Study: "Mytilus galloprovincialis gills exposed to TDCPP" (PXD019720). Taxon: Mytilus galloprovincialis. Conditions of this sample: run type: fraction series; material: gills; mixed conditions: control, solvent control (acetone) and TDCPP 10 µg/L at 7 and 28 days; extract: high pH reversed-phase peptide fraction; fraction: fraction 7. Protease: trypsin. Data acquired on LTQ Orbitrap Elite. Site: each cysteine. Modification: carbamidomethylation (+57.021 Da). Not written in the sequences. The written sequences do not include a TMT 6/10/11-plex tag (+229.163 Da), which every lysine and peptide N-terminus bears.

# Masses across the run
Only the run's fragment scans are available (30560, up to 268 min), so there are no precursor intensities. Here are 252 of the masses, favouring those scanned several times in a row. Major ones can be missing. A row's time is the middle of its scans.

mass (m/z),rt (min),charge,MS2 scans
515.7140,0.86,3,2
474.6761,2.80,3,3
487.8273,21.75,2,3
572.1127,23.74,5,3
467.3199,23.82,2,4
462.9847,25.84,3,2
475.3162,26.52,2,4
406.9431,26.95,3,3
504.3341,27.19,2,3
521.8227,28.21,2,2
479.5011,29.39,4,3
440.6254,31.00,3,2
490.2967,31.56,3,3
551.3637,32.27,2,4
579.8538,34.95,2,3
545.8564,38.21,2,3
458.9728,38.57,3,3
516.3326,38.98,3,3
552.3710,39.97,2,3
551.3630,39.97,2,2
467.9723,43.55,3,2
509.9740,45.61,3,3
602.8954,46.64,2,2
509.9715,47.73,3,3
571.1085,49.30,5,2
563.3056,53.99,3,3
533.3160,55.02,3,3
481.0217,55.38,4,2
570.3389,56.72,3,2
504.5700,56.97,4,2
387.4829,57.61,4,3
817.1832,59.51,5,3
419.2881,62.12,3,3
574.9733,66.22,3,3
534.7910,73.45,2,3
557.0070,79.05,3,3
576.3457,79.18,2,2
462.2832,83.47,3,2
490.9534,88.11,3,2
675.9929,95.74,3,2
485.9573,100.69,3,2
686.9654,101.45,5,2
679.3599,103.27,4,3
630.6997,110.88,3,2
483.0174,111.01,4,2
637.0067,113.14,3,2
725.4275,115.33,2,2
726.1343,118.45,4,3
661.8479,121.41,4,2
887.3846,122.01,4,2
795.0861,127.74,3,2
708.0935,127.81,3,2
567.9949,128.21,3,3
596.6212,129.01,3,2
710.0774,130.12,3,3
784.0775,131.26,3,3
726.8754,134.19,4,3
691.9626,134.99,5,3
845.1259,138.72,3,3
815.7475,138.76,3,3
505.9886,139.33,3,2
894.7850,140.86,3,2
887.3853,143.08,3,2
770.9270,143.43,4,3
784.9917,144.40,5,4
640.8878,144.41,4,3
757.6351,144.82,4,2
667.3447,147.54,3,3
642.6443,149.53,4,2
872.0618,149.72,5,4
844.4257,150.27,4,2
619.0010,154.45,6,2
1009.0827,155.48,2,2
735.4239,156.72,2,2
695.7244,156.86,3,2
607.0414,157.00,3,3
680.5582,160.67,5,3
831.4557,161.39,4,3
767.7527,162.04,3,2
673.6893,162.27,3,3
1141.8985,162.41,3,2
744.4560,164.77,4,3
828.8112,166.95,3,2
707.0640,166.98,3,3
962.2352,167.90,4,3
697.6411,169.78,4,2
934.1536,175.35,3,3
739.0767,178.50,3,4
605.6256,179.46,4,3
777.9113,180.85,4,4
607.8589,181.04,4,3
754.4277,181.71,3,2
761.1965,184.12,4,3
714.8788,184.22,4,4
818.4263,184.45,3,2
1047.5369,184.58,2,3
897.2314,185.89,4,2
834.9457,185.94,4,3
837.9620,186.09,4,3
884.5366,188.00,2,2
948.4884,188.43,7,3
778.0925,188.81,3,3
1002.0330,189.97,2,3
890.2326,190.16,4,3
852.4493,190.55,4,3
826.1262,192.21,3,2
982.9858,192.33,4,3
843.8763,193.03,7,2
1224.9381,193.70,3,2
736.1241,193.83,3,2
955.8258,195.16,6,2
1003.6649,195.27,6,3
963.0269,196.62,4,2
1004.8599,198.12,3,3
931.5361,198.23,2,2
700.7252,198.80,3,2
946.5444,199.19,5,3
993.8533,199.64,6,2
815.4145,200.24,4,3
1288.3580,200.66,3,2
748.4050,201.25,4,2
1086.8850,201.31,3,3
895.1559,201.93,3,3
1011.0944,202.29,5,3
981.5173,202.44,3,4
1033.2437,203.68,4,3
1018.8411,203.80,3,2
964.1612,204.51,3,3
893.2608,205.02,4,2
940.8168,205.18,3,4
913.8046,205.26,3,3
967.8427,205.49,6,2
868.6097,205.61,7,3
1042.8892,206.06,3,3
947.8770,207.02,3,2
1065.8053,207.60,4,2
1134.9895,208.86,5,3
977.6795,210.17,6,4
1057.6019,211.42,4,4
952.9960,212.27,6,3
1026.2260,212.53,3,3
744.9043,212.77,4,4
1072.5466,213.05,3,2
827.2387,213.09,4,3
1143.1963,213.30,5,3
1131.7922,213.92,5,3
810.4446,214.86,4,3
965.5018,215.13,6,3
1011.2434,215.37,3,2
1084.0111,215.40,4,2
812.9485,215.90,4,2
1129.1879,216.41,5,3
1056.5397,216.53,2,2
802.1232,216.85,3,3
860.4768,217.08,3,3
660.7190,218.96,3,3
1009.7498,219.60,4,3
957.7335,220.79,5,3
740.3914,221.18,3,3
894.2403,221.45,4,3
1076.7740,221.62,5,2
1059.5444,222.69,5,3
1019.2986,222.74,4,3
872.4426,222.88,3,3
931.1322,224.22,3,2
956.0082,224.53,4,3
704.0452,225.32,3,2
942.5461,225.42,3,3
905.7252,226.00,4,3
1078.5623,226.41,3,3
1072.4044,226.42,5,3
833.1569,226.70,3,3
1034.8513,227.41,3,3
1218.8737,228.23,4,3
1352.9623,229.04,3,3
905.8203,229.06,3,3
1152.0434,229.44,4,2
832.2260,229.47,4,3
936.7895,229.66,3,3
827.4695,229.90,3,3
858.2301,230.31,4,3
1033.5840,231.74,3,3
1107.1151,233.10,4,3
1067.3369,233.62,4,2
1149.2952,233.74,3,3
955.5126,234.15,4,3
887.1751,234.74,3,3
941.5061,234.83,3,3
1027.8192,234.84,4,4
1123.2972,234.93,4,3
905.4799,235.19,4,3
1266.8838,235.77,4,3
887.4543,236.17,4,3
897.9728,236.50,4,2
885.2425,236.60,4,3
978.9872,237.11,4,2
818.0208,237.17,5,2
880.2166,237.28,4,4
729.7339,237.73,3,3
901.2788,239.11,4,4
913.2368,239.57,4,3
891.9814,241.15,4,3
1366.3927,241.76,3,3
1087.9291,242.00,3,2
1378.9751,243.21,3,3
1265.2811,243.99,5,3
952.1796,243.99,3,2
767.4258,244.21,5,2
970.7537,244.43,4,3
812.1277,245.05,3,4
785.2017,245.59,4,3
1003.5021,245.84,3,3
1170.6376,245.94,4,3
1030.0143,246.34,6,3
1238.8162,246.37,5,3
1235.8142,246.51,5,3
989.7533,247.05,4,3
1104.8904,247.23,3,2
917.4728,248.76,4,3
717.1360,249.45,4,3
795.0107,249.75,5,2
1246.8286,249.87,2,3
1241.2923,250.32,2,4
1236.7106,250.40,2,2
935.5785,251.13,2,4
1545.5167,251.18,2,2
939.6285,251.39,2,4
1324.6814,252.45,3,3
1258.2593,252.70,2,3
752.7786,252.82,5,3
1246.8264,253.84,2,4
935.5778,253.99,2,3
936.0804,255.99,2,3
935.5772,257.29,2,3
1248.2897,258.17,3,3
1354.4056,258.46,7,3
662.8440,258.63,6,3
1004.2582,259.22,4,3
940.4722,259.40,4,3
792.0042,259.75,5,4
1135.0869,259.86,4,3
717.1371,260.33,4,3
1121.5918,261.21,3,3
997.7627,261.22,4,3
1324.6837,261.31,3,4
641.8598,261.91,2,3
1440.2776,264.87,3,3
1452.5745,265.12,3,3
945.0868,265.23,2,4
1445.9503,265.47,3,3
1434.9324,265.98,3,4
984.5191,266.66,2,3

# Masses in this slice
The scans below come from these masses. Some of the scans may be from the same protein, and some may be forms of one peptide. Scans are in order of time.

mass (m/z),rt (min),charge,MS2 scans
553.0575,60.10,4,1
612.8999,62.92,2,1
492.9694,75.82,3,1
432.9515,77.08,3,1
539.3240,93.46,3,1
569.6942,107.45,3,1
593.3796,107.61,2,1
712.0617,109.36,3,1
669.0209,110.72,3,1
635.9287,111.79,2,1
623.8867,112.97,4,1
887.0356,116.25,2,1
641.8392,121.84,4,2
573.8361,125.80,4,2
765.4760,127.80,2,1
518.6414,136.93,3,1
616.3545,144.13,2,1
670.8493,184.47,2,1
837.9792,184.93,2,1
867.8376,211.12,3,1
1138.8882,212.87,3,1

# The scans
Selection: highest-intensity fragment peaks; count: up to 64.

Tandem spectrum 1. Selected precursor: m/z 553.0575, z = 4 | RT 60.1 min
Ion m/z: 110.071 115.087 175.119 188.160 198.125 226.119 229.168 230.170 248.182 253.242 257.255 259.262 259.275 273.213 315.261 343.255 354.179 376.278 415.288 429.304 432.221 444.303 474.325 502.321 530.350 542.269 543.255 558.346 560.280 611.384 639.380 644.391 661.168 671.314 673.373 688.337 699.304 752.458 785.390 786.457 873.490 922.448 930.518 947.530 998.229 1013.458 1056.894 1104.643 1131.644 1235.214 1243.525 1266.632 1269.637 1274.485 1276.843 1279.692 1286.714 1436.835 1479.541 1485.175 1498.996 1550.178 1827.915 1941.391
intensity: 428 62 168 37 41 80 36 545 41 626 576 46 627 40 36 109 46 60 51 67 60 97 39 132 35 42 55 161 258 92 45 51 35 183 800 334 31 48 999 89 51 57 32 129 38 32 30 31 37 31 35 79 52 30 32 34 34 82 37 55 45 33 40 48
Labelled peaks:
175.119,y1
432.221,y3
560.280,y4
688.337,y5
785.390,y6
922.448,y7
343.255,b1
444.303,b2
558.346,b3
673.373,b4
786.457,b5
873.490,b6
930.518,b7
644.391,b8²⁺
542.269,y4-H2O
543.255,y4-NH3
671.314,y5-NH3
315.261,a1
530.350,a3
198.125,internal PQ-CO
226.119,internal PQ
354.179,internal PQQ
415.288,internal GK
502.321,internal SGK
639.380,internal SGKH
110.071,imm. H
230.170,intact tag
Match: LTNDLSGKHPQQQER (99%)

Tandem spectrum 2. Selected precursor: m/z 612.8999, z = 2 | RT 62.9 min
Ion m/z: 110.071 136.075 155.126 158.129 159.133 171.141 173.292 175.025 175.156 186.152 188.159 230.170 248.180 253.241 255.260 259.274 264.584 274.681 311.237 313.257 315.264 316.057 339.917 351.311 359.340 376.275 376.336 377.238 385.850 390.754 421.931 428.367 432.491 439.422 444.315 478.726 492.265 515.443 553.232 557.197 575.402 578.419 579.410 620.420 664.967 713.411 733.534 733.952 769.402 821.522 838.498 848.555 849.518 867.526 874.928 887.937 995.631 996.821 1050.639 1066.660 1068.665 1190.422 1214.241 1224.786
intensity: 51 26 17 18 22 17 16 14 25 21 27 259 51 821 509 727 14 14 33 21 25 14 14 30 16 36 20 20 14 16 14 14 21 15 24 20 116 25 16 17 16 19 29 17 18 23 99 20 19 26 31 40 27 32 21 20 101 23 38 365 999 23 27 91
Labelled peaks: none made
Match: not identified

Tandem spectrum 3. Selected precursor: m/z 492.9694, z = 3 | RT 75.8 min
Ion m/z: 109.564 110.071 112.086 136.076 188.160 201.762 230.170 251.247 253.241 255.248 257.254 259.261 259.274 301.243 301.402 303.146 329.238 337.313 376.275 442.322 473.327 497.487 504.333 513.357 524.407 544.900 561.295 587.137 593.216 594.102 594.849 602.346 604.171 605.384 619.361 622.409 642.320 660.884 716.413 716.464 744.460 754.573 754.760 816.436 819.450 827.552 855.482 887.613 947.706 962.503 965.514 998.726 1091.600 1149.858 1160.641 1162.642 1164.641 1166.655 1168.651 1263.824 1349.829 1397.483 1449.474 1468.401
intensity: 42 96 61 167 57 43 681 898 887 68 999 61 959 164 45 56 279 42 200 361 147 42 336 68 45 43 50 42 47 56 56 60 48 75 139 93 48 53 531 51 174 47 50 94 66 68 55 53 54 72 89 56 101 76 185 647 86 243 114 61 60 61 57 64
Labelled peaks:
376.275,y1
504.333,y2
619.361,y3
716.413,y4
329.238,b1
442.322,b2
605.384,b3
855.482,y5-NH3
744.460,b4-NH3
301.243,a1
112.086,imm. R-NH3
136.076,imm. Y
230.170,intact tag
Match: VLYRPDQK (99%)

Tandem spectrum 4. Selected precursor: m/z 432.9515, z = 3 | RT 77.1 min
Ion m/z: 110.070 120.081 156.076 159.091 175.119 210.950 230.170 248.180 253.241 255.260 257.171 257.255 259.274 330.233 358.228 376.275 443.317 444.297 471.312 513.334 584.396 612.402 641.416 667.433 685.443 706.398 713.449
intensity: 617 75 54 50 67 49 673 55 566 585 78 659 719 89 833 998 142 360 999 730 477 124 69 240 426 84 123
Labelled peaks:
376.275,y1
513.334,y2
257.171,y2²⁺
612.402,y3
713.449,y4
358.228,b1
471.312,b2
584.396,b3
685.443,b4
667.433,b4-H2O
330.233,a1
443.317,a2
110.070,imm. H
230.170,intact tag
Match: QIITVHK (95%)

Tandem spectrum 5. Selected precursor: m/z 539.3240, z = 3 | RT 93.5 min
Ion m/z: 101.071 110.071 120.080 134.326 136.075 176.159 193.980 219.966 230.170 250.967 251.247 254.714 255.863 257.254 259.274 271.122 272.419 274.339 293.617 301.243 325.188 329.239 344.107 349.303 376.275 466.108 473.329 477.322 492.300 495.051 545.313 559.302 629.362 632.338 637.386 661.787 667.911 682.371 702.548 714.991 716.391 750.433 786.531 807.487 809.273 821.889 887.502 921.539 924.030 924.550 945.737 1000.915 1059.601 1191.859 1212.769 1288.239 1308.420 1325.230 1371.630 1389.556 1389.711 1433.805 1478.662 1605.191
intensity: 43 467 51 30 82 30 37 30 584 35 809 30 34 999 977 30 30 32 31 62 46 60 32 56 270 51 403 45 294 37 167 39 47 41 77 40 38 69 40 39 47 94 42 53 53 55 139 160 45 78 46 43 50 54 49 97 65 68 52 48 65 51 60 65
Labelled peaks:
376.275,y1
473.329,y2
329.239,b1
492.300,b2
629.362,b3
716.391,b4
301.243,a1
325.188,internal NLP
110.071,imm. H
136.075,imm. Y
230.170,intact tag
Match: VYHSLSNLPK (98%)

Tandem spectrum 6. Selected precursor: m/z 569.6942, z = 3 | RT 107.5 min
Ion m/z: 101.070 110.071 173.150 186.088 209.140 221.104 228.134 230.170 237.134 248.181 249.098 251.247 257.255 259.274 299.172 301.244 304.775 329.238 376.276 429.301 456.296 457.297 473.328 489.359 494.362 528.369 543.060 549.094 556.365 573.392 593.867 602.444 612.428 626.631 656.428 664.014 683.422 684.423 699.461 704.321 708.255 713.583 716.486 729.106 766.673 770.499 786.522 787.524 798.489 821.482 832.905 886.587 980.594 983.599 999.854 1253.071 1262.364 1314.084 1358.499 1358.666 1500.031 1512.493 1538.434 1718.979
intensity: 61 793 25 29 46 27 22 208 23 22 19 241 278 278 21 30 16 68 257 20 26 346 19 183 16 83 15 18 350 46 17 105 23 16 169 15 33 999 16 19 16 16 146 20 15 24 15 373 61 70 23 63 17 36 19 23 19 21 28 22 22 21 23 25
Labelled peaks:
376.276,y1
489.359,y2
602.444,y3
716.486,y4
787.524,y5
886.587,y6
329.238,b1
457.297,b2
556.365,b3
684.423,b4
821.482,b5
699.461,y4-NH3
770.499,y5-NH3
301.244,a1
429.301,a2
528.369,a3
656.428,a4
186.088,internal AN
209.140,internal HV-CO
228.134,internal QV
237.134,internal HV
299.172,internal ANL
101.070,imm. Q
110.071,imm. H
230.170,intact tag
Match: VQVQHVANLIK (99%)

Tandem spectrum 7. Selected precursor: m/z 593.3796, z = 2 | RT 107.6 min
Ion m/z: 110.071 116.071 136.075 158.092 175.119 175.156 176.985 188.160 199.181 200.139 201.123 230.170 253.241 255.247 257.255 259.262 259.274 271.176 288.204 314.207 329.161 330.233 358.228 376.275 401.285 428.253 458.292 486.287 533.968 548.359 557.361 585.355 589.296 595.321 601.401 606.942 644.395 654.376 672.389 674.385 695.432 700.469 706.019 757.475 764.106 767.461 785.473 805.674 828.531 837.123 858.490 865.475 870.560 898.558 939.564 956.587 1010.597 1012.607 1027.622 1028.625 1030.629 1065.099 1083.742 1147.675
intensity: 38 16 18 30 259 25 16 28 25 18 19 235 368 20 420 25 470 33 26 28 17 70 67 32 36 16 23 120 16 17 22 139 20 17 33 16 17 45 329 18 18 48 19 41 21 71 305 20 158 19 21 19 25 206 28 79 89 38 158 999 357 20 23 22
Labelled peaks:
175.119,y1
288.204,y2
401.285,y3
601.401,y5
700.469,y6
828.531,y7
358.228,b1
486.287,b2
585.355,b3
672.389,b4
785.473,b5
898.558,b6
158.092,y1-NH3
271.176,y2-NH3
654.376,b4-H2O
767.461,b5-H2O
330.233,a1
458.292,a2
557.361,a3
644.395,a4
757.475,a5
870.560,a6
314.207,internal SLL
428.253,internal QVSL
230.170,intact tag
Match: QQVSLLIR (99%)

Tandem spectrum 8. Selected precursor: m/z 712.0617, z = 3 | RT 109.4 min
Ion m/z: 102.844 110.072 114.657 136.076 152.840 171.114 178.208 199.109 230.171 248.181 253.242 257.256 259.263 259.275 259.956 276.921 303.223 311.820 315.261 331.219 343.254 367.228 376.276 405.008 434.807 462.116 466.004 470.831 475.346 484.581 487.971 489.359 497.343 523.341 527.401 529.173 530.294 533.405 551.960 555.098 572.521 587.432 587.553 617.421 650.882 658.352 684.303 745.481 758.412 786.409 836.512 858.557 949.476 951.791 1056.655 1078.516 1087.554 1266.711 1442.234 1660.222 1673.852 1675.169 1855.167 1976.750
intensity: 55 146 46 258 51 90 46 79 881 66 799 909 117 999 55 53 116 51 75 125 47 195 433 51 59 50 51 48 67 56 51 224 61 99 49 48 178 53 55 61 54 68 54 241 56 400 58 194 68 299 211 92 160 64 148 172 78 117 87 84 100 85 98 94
Labelled peaks:
376.276,y1
489.359,y2
617.421,y3
745.481,y4
858.557,y5
1056.655,y7
367.228,b1
530.294,b2
658.352,b3
786.409,b4
949.476,b5
1078.516,b6
758.412,a4
110.072,imm. H
136.076,imm. Y
230.171,intact tag
Match: HYQQYEPTLQQLK (99%)

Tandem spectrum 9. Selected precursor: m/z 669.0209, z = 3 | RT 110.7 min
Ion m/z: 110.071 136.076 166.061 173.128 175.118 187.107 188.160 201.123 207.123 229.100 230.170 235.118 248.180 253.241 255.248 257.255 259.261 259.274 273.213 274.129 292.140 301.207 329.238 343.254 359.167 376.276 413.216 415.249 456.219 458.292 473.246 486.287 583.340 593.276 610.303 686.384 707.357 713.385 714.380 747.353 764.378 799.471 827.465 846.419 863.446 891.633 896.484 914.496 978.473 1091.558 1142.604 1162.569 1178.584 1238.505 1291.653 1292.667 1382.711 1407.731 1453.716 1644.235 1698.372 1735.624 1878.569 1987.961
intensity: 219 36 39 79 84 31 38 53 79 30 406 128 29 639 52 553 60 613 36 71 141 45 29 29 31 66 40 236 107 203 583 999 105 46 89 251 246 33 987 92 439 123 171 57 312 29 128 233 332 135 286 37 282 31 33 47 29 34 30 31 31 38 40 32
Labelled peaks:
175.118,y1
473.246,y4
610.303,y5
707.357,y6
764.378,y7
863.446,y8
978.473,y9
1091.558,y10
1178.584,y11
301.207,b1
415.249,b2
486.287,b3
583.340,b4
714.380,b5
827.465,b6
914.496,b7
1142.604,b9
359.167,y3-NH3
456.219,y4-NH3
593.276,y5-NH3
747.353,y7-NH3
846.419,y8-NH3
896.484,b7-H2O
273.213,a1
458.292,a3
686.384,a5
799.471,a6
173.128,internal IS-CO
201.123,internal IS
207.123,internal PH-CO
229.100,internal PM
235.118,internal PH
292.140,internal GPH
110.071,imm. H
230.170,intact tag
Match: ANAPMISLDVGPHPSNR (99%)

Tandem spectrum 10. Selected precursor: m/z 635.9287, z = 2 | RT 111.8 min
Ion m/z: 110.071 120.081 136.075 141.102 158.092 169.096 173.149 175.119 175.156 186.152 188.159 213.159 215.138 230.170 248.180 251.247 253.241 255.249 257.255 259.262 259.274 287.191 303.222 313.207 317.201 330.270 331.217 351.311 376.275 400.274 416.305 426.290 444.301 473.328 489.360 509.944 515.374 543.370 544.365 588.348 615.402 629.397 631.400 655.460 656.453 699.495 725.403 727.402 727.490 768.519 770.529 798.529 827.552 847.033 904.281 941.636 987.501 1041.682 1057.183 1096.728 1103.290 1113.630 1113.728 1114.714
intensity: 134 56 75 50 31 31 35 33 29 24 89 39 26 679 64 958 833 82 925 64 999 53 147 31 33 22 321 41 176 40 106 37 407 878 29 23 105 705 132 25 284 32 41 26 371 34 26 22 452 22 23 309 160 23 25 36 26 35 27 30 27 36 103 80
Labelled peaks:
376.275,y1
473.328,y2
544.365,y3
615.402,y4
827.552,y6
331.217,b1
444.301,b2
543.370,b3
656.453,b4
727.490,b5
798.529,b6
426.290,b2-H2O
303.222,a1
416.305,a2
515.374,a3
699.495,a5
770.529,a6
141.102,internal AP-CO
169.096,internal AP
213.159,internal IV
230.170,intact tag
Match: TIVIAAPK (99%)

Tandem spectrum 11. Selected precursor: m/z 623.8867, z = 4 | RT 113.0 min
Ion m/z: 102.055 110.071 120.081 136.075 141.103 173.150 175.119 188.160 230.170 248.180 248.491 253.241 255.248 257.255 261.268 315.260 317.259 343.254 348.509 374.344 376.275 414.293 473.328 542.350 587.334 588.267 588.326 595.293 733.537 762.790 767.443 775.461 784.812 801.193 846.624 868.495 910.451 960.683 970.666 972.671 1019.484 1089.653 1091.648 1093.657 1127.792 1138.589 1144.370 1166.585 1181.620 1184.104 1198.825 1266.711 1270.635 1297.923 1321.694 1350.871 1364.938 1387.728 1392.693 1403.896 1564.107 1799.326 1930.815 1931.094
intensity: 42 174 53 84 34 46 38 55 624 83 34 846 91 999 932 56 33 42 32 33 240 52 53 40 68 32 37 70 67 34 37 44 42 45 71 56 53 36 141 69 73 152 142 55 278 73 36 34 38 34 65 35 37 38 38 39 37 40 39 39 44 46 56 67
Labelled peaks:
376.275,y1
733.537,y2
846.624,y3
1127.792,y6
1198.825,y7
595.293,b3
1181.620,b6
136.075,imm. Y
230.170,intact tag
Match: SYDKDNIAPAIIKK (90%)

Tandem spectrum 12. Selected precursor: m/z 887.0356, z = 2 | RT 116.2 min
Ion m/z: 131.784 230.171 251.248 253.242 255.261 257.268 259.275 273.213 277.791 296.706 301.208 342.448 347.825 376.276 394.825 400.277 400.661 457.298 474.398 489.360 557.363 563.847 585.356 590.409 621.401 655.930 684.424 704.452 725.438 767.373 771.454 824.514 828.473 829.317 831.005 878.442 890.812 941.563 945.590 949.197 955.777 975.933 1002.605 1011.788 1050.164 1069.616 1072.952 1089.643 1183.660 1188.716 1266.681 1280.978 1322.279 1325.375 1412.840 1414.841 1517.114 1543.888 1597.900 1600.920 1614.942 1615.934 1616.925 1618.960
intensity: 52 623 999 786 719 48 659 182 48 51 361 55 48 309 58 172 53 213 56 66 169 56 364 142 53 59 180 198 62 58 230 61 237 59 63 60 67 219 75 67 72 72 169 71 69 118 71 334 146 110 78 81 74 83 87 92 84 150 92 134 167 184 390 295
Labelled peaks:
376.276,y1
489.360,y2
590.409,y3
704.452,y4
945.590,y6
1002.605,y7
1089.643,y8
1188.716,y9
301.208,b1
400.277,b2
457.298,b3
585.356,b4
684.424,b5
771.454,b6
828.473,b7
941.563,b8
1069.616,b9
1183.660,b10
273.213,a1
557.363,a4
230.171,intact tag
Match: AVGQVSGLQNTLK (99%)

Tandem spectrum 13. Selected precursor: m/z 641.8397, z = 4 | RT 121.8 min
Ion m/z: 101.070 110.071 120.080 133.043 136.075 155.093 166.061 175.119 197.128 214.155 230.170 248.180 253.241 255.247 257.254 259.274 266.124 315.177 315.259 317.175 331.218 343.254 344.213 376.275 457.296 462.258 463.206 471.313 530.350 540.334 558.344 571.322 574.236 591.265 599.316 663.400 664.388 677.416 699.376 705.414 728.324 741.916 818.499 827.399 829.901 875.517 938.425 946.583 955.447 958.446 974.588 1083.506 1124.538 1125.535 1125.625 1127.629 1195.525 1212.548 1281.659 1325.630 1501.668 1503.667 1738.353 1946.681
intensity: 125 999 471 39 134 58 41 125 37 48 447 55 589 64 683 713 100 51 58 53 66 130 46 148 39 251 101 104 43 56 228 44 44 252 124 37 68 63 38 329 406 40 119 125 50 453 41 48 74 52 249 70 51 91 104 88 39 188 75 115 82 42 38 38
Labelled peaks:
175.119,y1
463.206,y3
591.265,y4
728.324,y5
827.399,y6
955.447,y7
1083.506,y8
1212.548,y9
1325.630,y10
343.254,b1
471.313,b2
558.344,b3
705.414,b4
818.499,b5
875.517,b6
974.588,b7
574.236,y4-NH3
938.425,y7-NH3
1195.525,y9-NH3
540.334,b3-H2O
315.259,a1
530.350,a3
677.416,a4
266.124,internal HQ
101.070,imm. Q
110.071,imm. H
120.080,imm. F
133.043,imm. C(cam)
230.170,intact tag
Match: LQSFLGVHQIEQQVHQCQR (99%)

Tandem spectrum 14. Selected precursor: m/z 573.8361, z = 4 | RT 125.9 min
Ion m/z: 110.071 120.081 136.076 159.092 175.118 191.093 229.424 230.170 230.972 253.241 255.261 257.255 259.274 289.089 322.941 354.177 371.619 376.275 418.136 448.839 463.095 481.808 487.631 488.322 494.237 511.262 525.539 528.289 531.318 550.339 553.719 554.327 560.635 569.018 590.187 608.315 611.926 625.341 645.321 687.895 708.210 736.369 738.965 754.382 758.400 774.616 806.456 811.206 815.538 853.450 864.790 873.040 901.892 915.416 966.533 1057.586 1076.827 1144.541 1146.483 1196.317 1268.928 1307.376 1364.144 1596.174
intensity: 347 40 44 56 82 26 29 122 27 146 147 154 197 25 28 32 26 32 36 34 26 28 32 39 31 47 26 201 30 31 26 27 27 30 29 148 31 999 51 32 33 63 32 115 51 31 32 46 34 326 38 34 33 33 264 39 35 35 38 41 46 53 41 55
Labelled peaks:
175.118,y1
528.289,y4
625.341,y5
754.382,y6
853.450,y7
966.533,y8
815.538,b3
481.808,b4²⁺
550.339,b5²⁺
511.262,y4-NH3
608.315,y5-NH3
736.369,y6-H2O
354.177,internal PQQ
110.071,imm. H
120.081,imm. F
230.170,intact tag
Match: LKDFHNLLVEPPQQR (99%)

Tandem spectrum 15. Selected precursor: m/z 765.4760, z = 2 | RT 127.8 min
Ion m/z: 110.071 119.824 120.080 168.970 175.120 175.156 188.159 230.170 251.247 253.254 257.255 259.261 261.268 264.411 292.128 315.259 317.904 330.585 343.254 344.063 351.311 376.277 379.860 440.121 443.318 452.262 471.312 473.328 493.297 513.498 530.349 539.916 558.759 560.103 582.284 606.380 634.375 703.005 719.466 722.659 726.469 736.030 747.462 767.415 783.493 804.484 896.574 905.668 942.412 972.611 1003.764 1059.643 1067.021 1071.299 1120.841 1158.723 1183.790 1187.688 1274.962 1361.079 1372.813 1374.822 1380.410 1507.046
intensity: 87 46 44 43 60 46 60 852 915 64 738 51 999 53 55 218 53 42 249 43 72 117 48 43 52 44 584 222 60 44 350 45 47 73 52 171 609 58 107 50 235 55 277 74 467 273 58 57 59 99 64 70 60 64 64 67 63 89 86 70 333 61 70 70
Labelled peaks:
376.277,y1
473.328,y2
530.349,y3
726.469,y5
783.493,y6
896.574,y7
1059.643,y8
1187.688,y9
343.254,b1
471.312,b2
634.375,b3
747.462,b4
804.484,b5
315.259,a1
443.318,a2
606.380,a3
719.466,a4
230.170,intact tag
Match: IQYIGPVGPK (99%)

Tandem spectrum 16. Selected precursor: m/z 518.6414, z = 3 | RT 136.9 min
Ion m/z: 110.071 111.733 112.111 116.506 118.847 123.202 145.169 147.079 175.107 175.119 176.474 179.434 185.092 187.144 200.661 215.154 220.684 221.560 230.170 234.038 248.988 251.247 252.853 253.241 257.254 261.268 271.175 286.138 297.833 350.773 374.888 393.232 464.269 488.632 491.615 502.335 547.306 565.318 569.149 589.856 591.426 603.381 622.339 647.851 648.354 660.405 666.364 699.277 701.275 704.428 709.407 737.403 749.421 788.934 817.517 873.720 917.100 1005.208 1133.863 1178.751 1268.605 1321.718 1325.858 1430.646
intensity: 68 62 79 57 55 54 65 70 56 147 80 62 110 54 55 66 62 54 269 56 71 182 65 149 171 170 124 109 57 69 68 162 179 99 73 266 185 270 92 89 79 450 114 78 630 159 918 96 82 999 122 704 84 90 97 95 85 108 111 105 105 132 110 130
Labelled peaks:
175.119,y1
502.335,y4
603.381,y5
704.428,y6
817.517,y7
393.232,b1
464.269,b2
565.318,b3
666.364,b4
737.403,b5
271.175,y2-NH3
547.306,b3-H2O
648.354,b4-H2O
709.407,a5
230.170,intact tag
Match: YATTAITTTILR (99%)

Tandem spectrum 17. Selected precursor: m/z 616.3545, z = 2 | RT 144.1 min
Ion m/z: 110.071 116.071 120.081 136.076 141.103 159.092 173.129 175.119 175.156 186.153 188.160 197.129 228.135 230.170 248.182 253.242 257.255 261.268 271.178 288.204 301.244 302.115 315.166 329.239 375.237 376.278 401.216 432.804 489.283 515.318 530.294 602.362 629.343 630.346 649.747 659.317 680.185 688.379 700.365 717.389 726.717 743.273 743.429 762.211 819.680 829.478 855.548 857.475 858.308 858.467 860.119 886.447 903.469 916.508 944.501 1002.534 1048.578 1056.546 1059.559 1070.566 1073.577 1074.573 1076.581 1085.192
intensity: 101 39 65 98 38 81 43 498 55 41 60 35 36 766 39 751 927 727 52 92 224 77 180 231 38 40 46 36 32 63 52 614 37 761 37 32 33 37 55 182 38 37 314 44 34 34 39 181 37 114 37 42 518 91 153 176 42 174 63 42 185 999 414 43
Labelled peaks:
175.119,y1
288.204,y2
375.237,y3
489.283,y4
602.362,y5
717.389,y6
903.469,y7
329.239,b1
515.318,b2
630.346,b3
743.429,b4
857.475,b5
944.501,b6
271.178,y2-NH3
700.365,y6-NH3
886.447,y7-NH3
301.244,a1
829.478,a5
916.508,a6
315.166,internal LNS
159.092,imm. W
230.170,intact tag
Match: VWDLNSLR (99%)

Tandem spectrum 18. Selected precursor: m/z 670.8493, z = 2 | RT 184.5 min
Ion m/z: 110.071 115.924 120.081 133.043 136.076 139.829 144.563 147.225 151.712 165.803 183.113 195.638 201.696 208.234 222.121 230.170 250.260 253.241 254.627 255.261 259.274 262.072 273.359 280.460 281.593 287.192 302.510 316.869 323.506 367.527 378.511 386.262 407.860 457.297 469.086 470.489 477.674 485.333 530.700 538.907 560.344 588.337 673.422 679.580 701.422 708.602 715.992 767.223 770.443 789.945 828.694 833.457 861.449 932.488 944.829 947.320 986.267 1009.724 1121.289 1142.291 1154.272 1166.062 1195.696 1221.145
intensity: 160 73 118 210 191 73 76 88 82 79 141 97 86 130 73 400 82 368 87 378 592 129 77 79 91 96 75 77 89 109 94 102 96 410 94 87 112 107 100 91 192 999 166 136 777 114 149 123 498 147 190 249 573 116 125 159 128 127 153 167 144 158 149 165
Labelled peaks:
287.192,b1
386.262,b2
457.297,b3
588.337,b4
701.422,b5
861.449,b6
932.488,b7
560.344,a4
673.422,a5
833.457,a6
133.043,imm. C(cam)
136.076,imm. Y
230.170,intact tag
Match: GVAMLCALNY (98%)

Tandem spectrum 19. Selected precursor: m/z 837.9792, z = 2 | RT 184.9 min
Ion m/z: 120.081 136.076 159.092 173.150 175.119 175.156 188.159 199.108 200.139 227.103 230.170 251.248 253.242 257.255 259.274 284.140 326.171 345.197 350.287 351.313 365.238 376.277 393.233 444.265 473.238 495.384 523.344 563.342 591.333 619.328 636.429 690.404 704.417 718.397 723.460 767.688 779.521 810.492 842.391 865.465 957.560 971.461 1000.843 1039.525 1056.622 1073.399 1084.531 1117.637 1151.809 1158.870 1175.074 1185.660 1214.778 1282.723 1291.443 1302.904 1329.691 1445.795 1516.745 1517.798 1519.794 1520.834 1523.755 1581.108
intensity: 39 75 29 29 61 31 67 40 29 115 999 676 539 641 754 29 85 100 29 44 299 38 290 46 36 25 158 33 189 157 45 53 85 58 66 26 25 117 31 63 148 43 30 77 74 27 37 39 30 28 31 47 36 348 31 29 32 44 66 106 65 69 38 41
Labelled peaks:
523.344,y2
636.429,y3
723.460,y4
810.492,y5
957.560,y6
1056.622,y7
1282.723,y9
393.233,b1
619.328,b3
718.397,b4
865.465,b5
1039.525,b7
365.238,a1
591.333,a3
690.404,a4
326.171,internal PEV
473.238,internal PEVF
120.081,imm. F
136.076,imm. Y
230.170,intact tag
Match: YPEVFSSLKF (99%)

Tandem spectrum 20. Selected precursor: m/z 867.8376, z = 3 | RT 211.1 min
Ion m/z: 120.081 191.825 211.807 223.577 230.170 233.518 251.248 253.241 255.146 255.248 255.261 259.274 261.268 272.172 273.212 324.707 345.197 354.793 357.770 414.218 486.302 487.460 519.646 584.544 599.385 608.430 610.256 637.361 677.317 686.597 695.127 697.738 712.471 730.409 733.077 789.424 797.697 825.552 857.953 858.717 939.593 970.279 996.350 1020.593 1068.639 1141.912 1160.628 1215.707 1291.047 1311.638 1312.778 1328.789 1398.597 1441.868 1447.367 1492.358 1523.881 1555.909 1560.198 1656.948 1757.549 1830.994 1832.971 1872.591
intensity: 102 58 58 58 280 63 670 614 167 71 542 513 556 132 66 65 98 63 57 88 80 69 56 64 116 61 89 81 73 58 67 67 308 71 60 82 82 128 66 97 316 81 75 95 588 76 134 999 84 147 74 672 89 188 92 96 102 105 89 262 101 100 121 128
Labelled peaks:
272.172,y2
486.302,y4
599.385,y5
712.471,y6
825.552,y7
939.593,y8
1068.639,y9
1215.707,y10
1328.789,y11
1441.868,y12
1555.909,y13
1656.948,y14
345.197,b1
1160.628,b6
637.361,b7²⁺
255.146,y2-NH3
120.081,imm. F
230.170,intact tag
Match: DNKETNLLFENILLTLPR (99%)

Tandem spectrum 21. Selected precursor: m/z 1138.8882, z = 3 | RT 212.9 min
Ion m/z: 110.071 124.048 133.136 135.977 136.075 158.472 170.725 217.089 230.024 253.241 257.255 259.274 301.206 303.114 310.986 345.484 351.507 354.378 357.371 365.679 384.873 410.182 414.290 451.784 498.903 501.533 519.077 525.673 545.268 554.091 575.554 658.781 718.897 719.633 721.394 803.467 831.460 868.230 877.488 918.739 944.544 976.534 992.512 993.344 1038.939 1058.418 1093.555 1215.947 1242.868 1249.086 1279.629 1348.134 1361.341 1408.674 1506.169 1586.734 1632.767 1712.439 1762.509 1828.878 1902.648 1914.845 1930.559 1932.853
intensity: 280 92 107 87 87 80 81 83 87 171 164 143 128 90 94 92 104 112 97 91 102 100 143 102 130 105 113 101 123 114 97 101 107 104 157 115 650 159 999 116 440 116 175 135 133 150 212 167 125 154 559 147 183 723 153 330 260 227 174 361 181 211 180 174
Labelled peaks:
721.394,y6
877.488,y8
992.512,y9
1093.555,y10
1279.629,y11
1408.674,y12
1632.767,y14
1828.878,y16
301.206,b1
414.290,b2
831.460,b6
944.544,b7
1586.734,b12
1348.134,y23-NH3²⁺
110.071,imm. H
136.075,imm. Y
Match: AITMGQLYGCFDPVSHEWTDGVLANTFR (90%)

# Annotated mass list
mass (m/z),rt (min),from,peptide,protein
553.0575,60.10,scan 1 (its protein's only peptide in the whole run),LTNDLSGKHPQQQER,Metabotropic glutamate receptor 2/3 (A0A8B6FUF6) (rests on one peptide)
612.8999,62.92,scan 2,unassigned,-
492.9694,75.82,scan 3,VLYRPDQK,Prohibitin (A0A8B6BJW5)
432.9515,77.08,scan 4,QIITVHK,Host cell factor (A0A8B6BJ44)
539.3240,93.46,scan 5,VYHSLSNLPK,26S proteasome regulatory subunit N6 (A0A8B6CCJ8)
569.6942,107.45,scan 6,VQVQHVANLIK,26S proteasome regulatory subunit N6 (A0A8B6CCJ8)
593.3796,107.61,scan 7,QQVSLLIR,Prohibitin (A0A8B6BJW5)
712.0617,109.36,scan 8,HYQQYEPTLQQLK,Sperm-associated antigen 16 protein (A0A8B6CBF6)
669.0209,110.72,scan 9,ANAPMISLDVGPHPSNR,Sperm-associated antigen 16 protein (A0A8B6CBF6)
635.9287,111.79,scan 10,TIVIAAPK,Host cell factor (A0A8B6BJ44)
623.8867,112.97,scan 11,SYDKDNIAPAIIKK,Dynein axonemal heavy chain 7 (A0A8B6GAC6)
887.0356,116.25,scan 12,AVGQVSGLQNTLK,Sperm-associated antigen 16 protein (A0A8B6CBF6)
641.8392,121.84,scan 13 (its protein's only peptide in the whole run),LQSFLGVHQIEQQVHQCQR,Tripartite motif-containing protein 2/3 (A0A8B6G0I0) (rests on one peptide)
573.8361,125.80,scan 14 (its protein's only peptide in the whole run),LKDFHNLLVEPPQQR,Serine/threonine-protein phosphatase 6 regulatory subunit 3 (A0A8B6H459) (rests on one peptide)
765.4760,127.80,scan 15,IQYIGPVGPK,ADP-dependent glucokinase (A0A8B6C5E6)
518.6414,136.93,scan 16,YATTAITTTILR,Aspartyl aminopeptidase (A0A8B6CUP0)
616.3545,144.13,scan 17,VWDLNSLR,Sperm-associated antigen 16 protein (A0A8B6CBF6)
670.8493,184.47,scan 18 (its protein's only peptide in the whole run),GVAMLCALNY,Uncharacterized protein (A0A8B6GFG3) (rests on one peptide)
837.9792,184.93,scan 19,YPEVFSSLKF,Aspartyl aminopeptidase (A0A8B6CUP0)
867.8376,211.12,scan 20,DNKETNLLFENILLTLPR,Dynein axonemal heavy chain 7 (A0A8B6GAC6)
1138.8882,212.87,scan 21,AITMGQLYGCFDPVSHEWTDGVLANTFR,Dynein axonemal heavy chain 7 (A0A8B6GAC6)

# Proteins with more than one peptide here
- Scans 3 and 7: 2 peptides of Prohibitin (MGAL_10B003470, A0A8B6BJW5). These scans cover residues 108-115 and 158-165 of its 245 residues.
- Scans 4 and 10: 2 peptides of Host cell factor (MGAL_10B074220, A0A8B6BJ44). These scans cover residues 210-216 and 330-337 of its 769 residues.
- Scans 5 and 6: 2 peptides of 26S proteasome regulatory subunit N6 (MGAL_10B067305, A0A8B6CCJ8). These scans cover residues 172-181 and 341-351 of its 418 residues.
- Scans 8, 9, 12 and 17: 4 peptides of Sperm-associated antigen 16 protein (MGAL_10B035257, A0A8B6CBF6). These scans cover residues 193-205, 225-237, 447-454 and 536-552 of its 616 residues.
- Scans 11, 20 and 21: 3 peptides of Dynein axonemal heavy chain 7 (MGAL_10B059751, A0A8B6GAC6). These scans cover residues 950-977, 2049-2062 and 3017-3034 of its 3324 residues.
- Scans 16 and 19: 2 peptides of Aspartyl aminopeptidase (MGAL_10B022580, A0A8B6CUP0). These scans cover residues 383-394 and 467-476 of its 476 residues.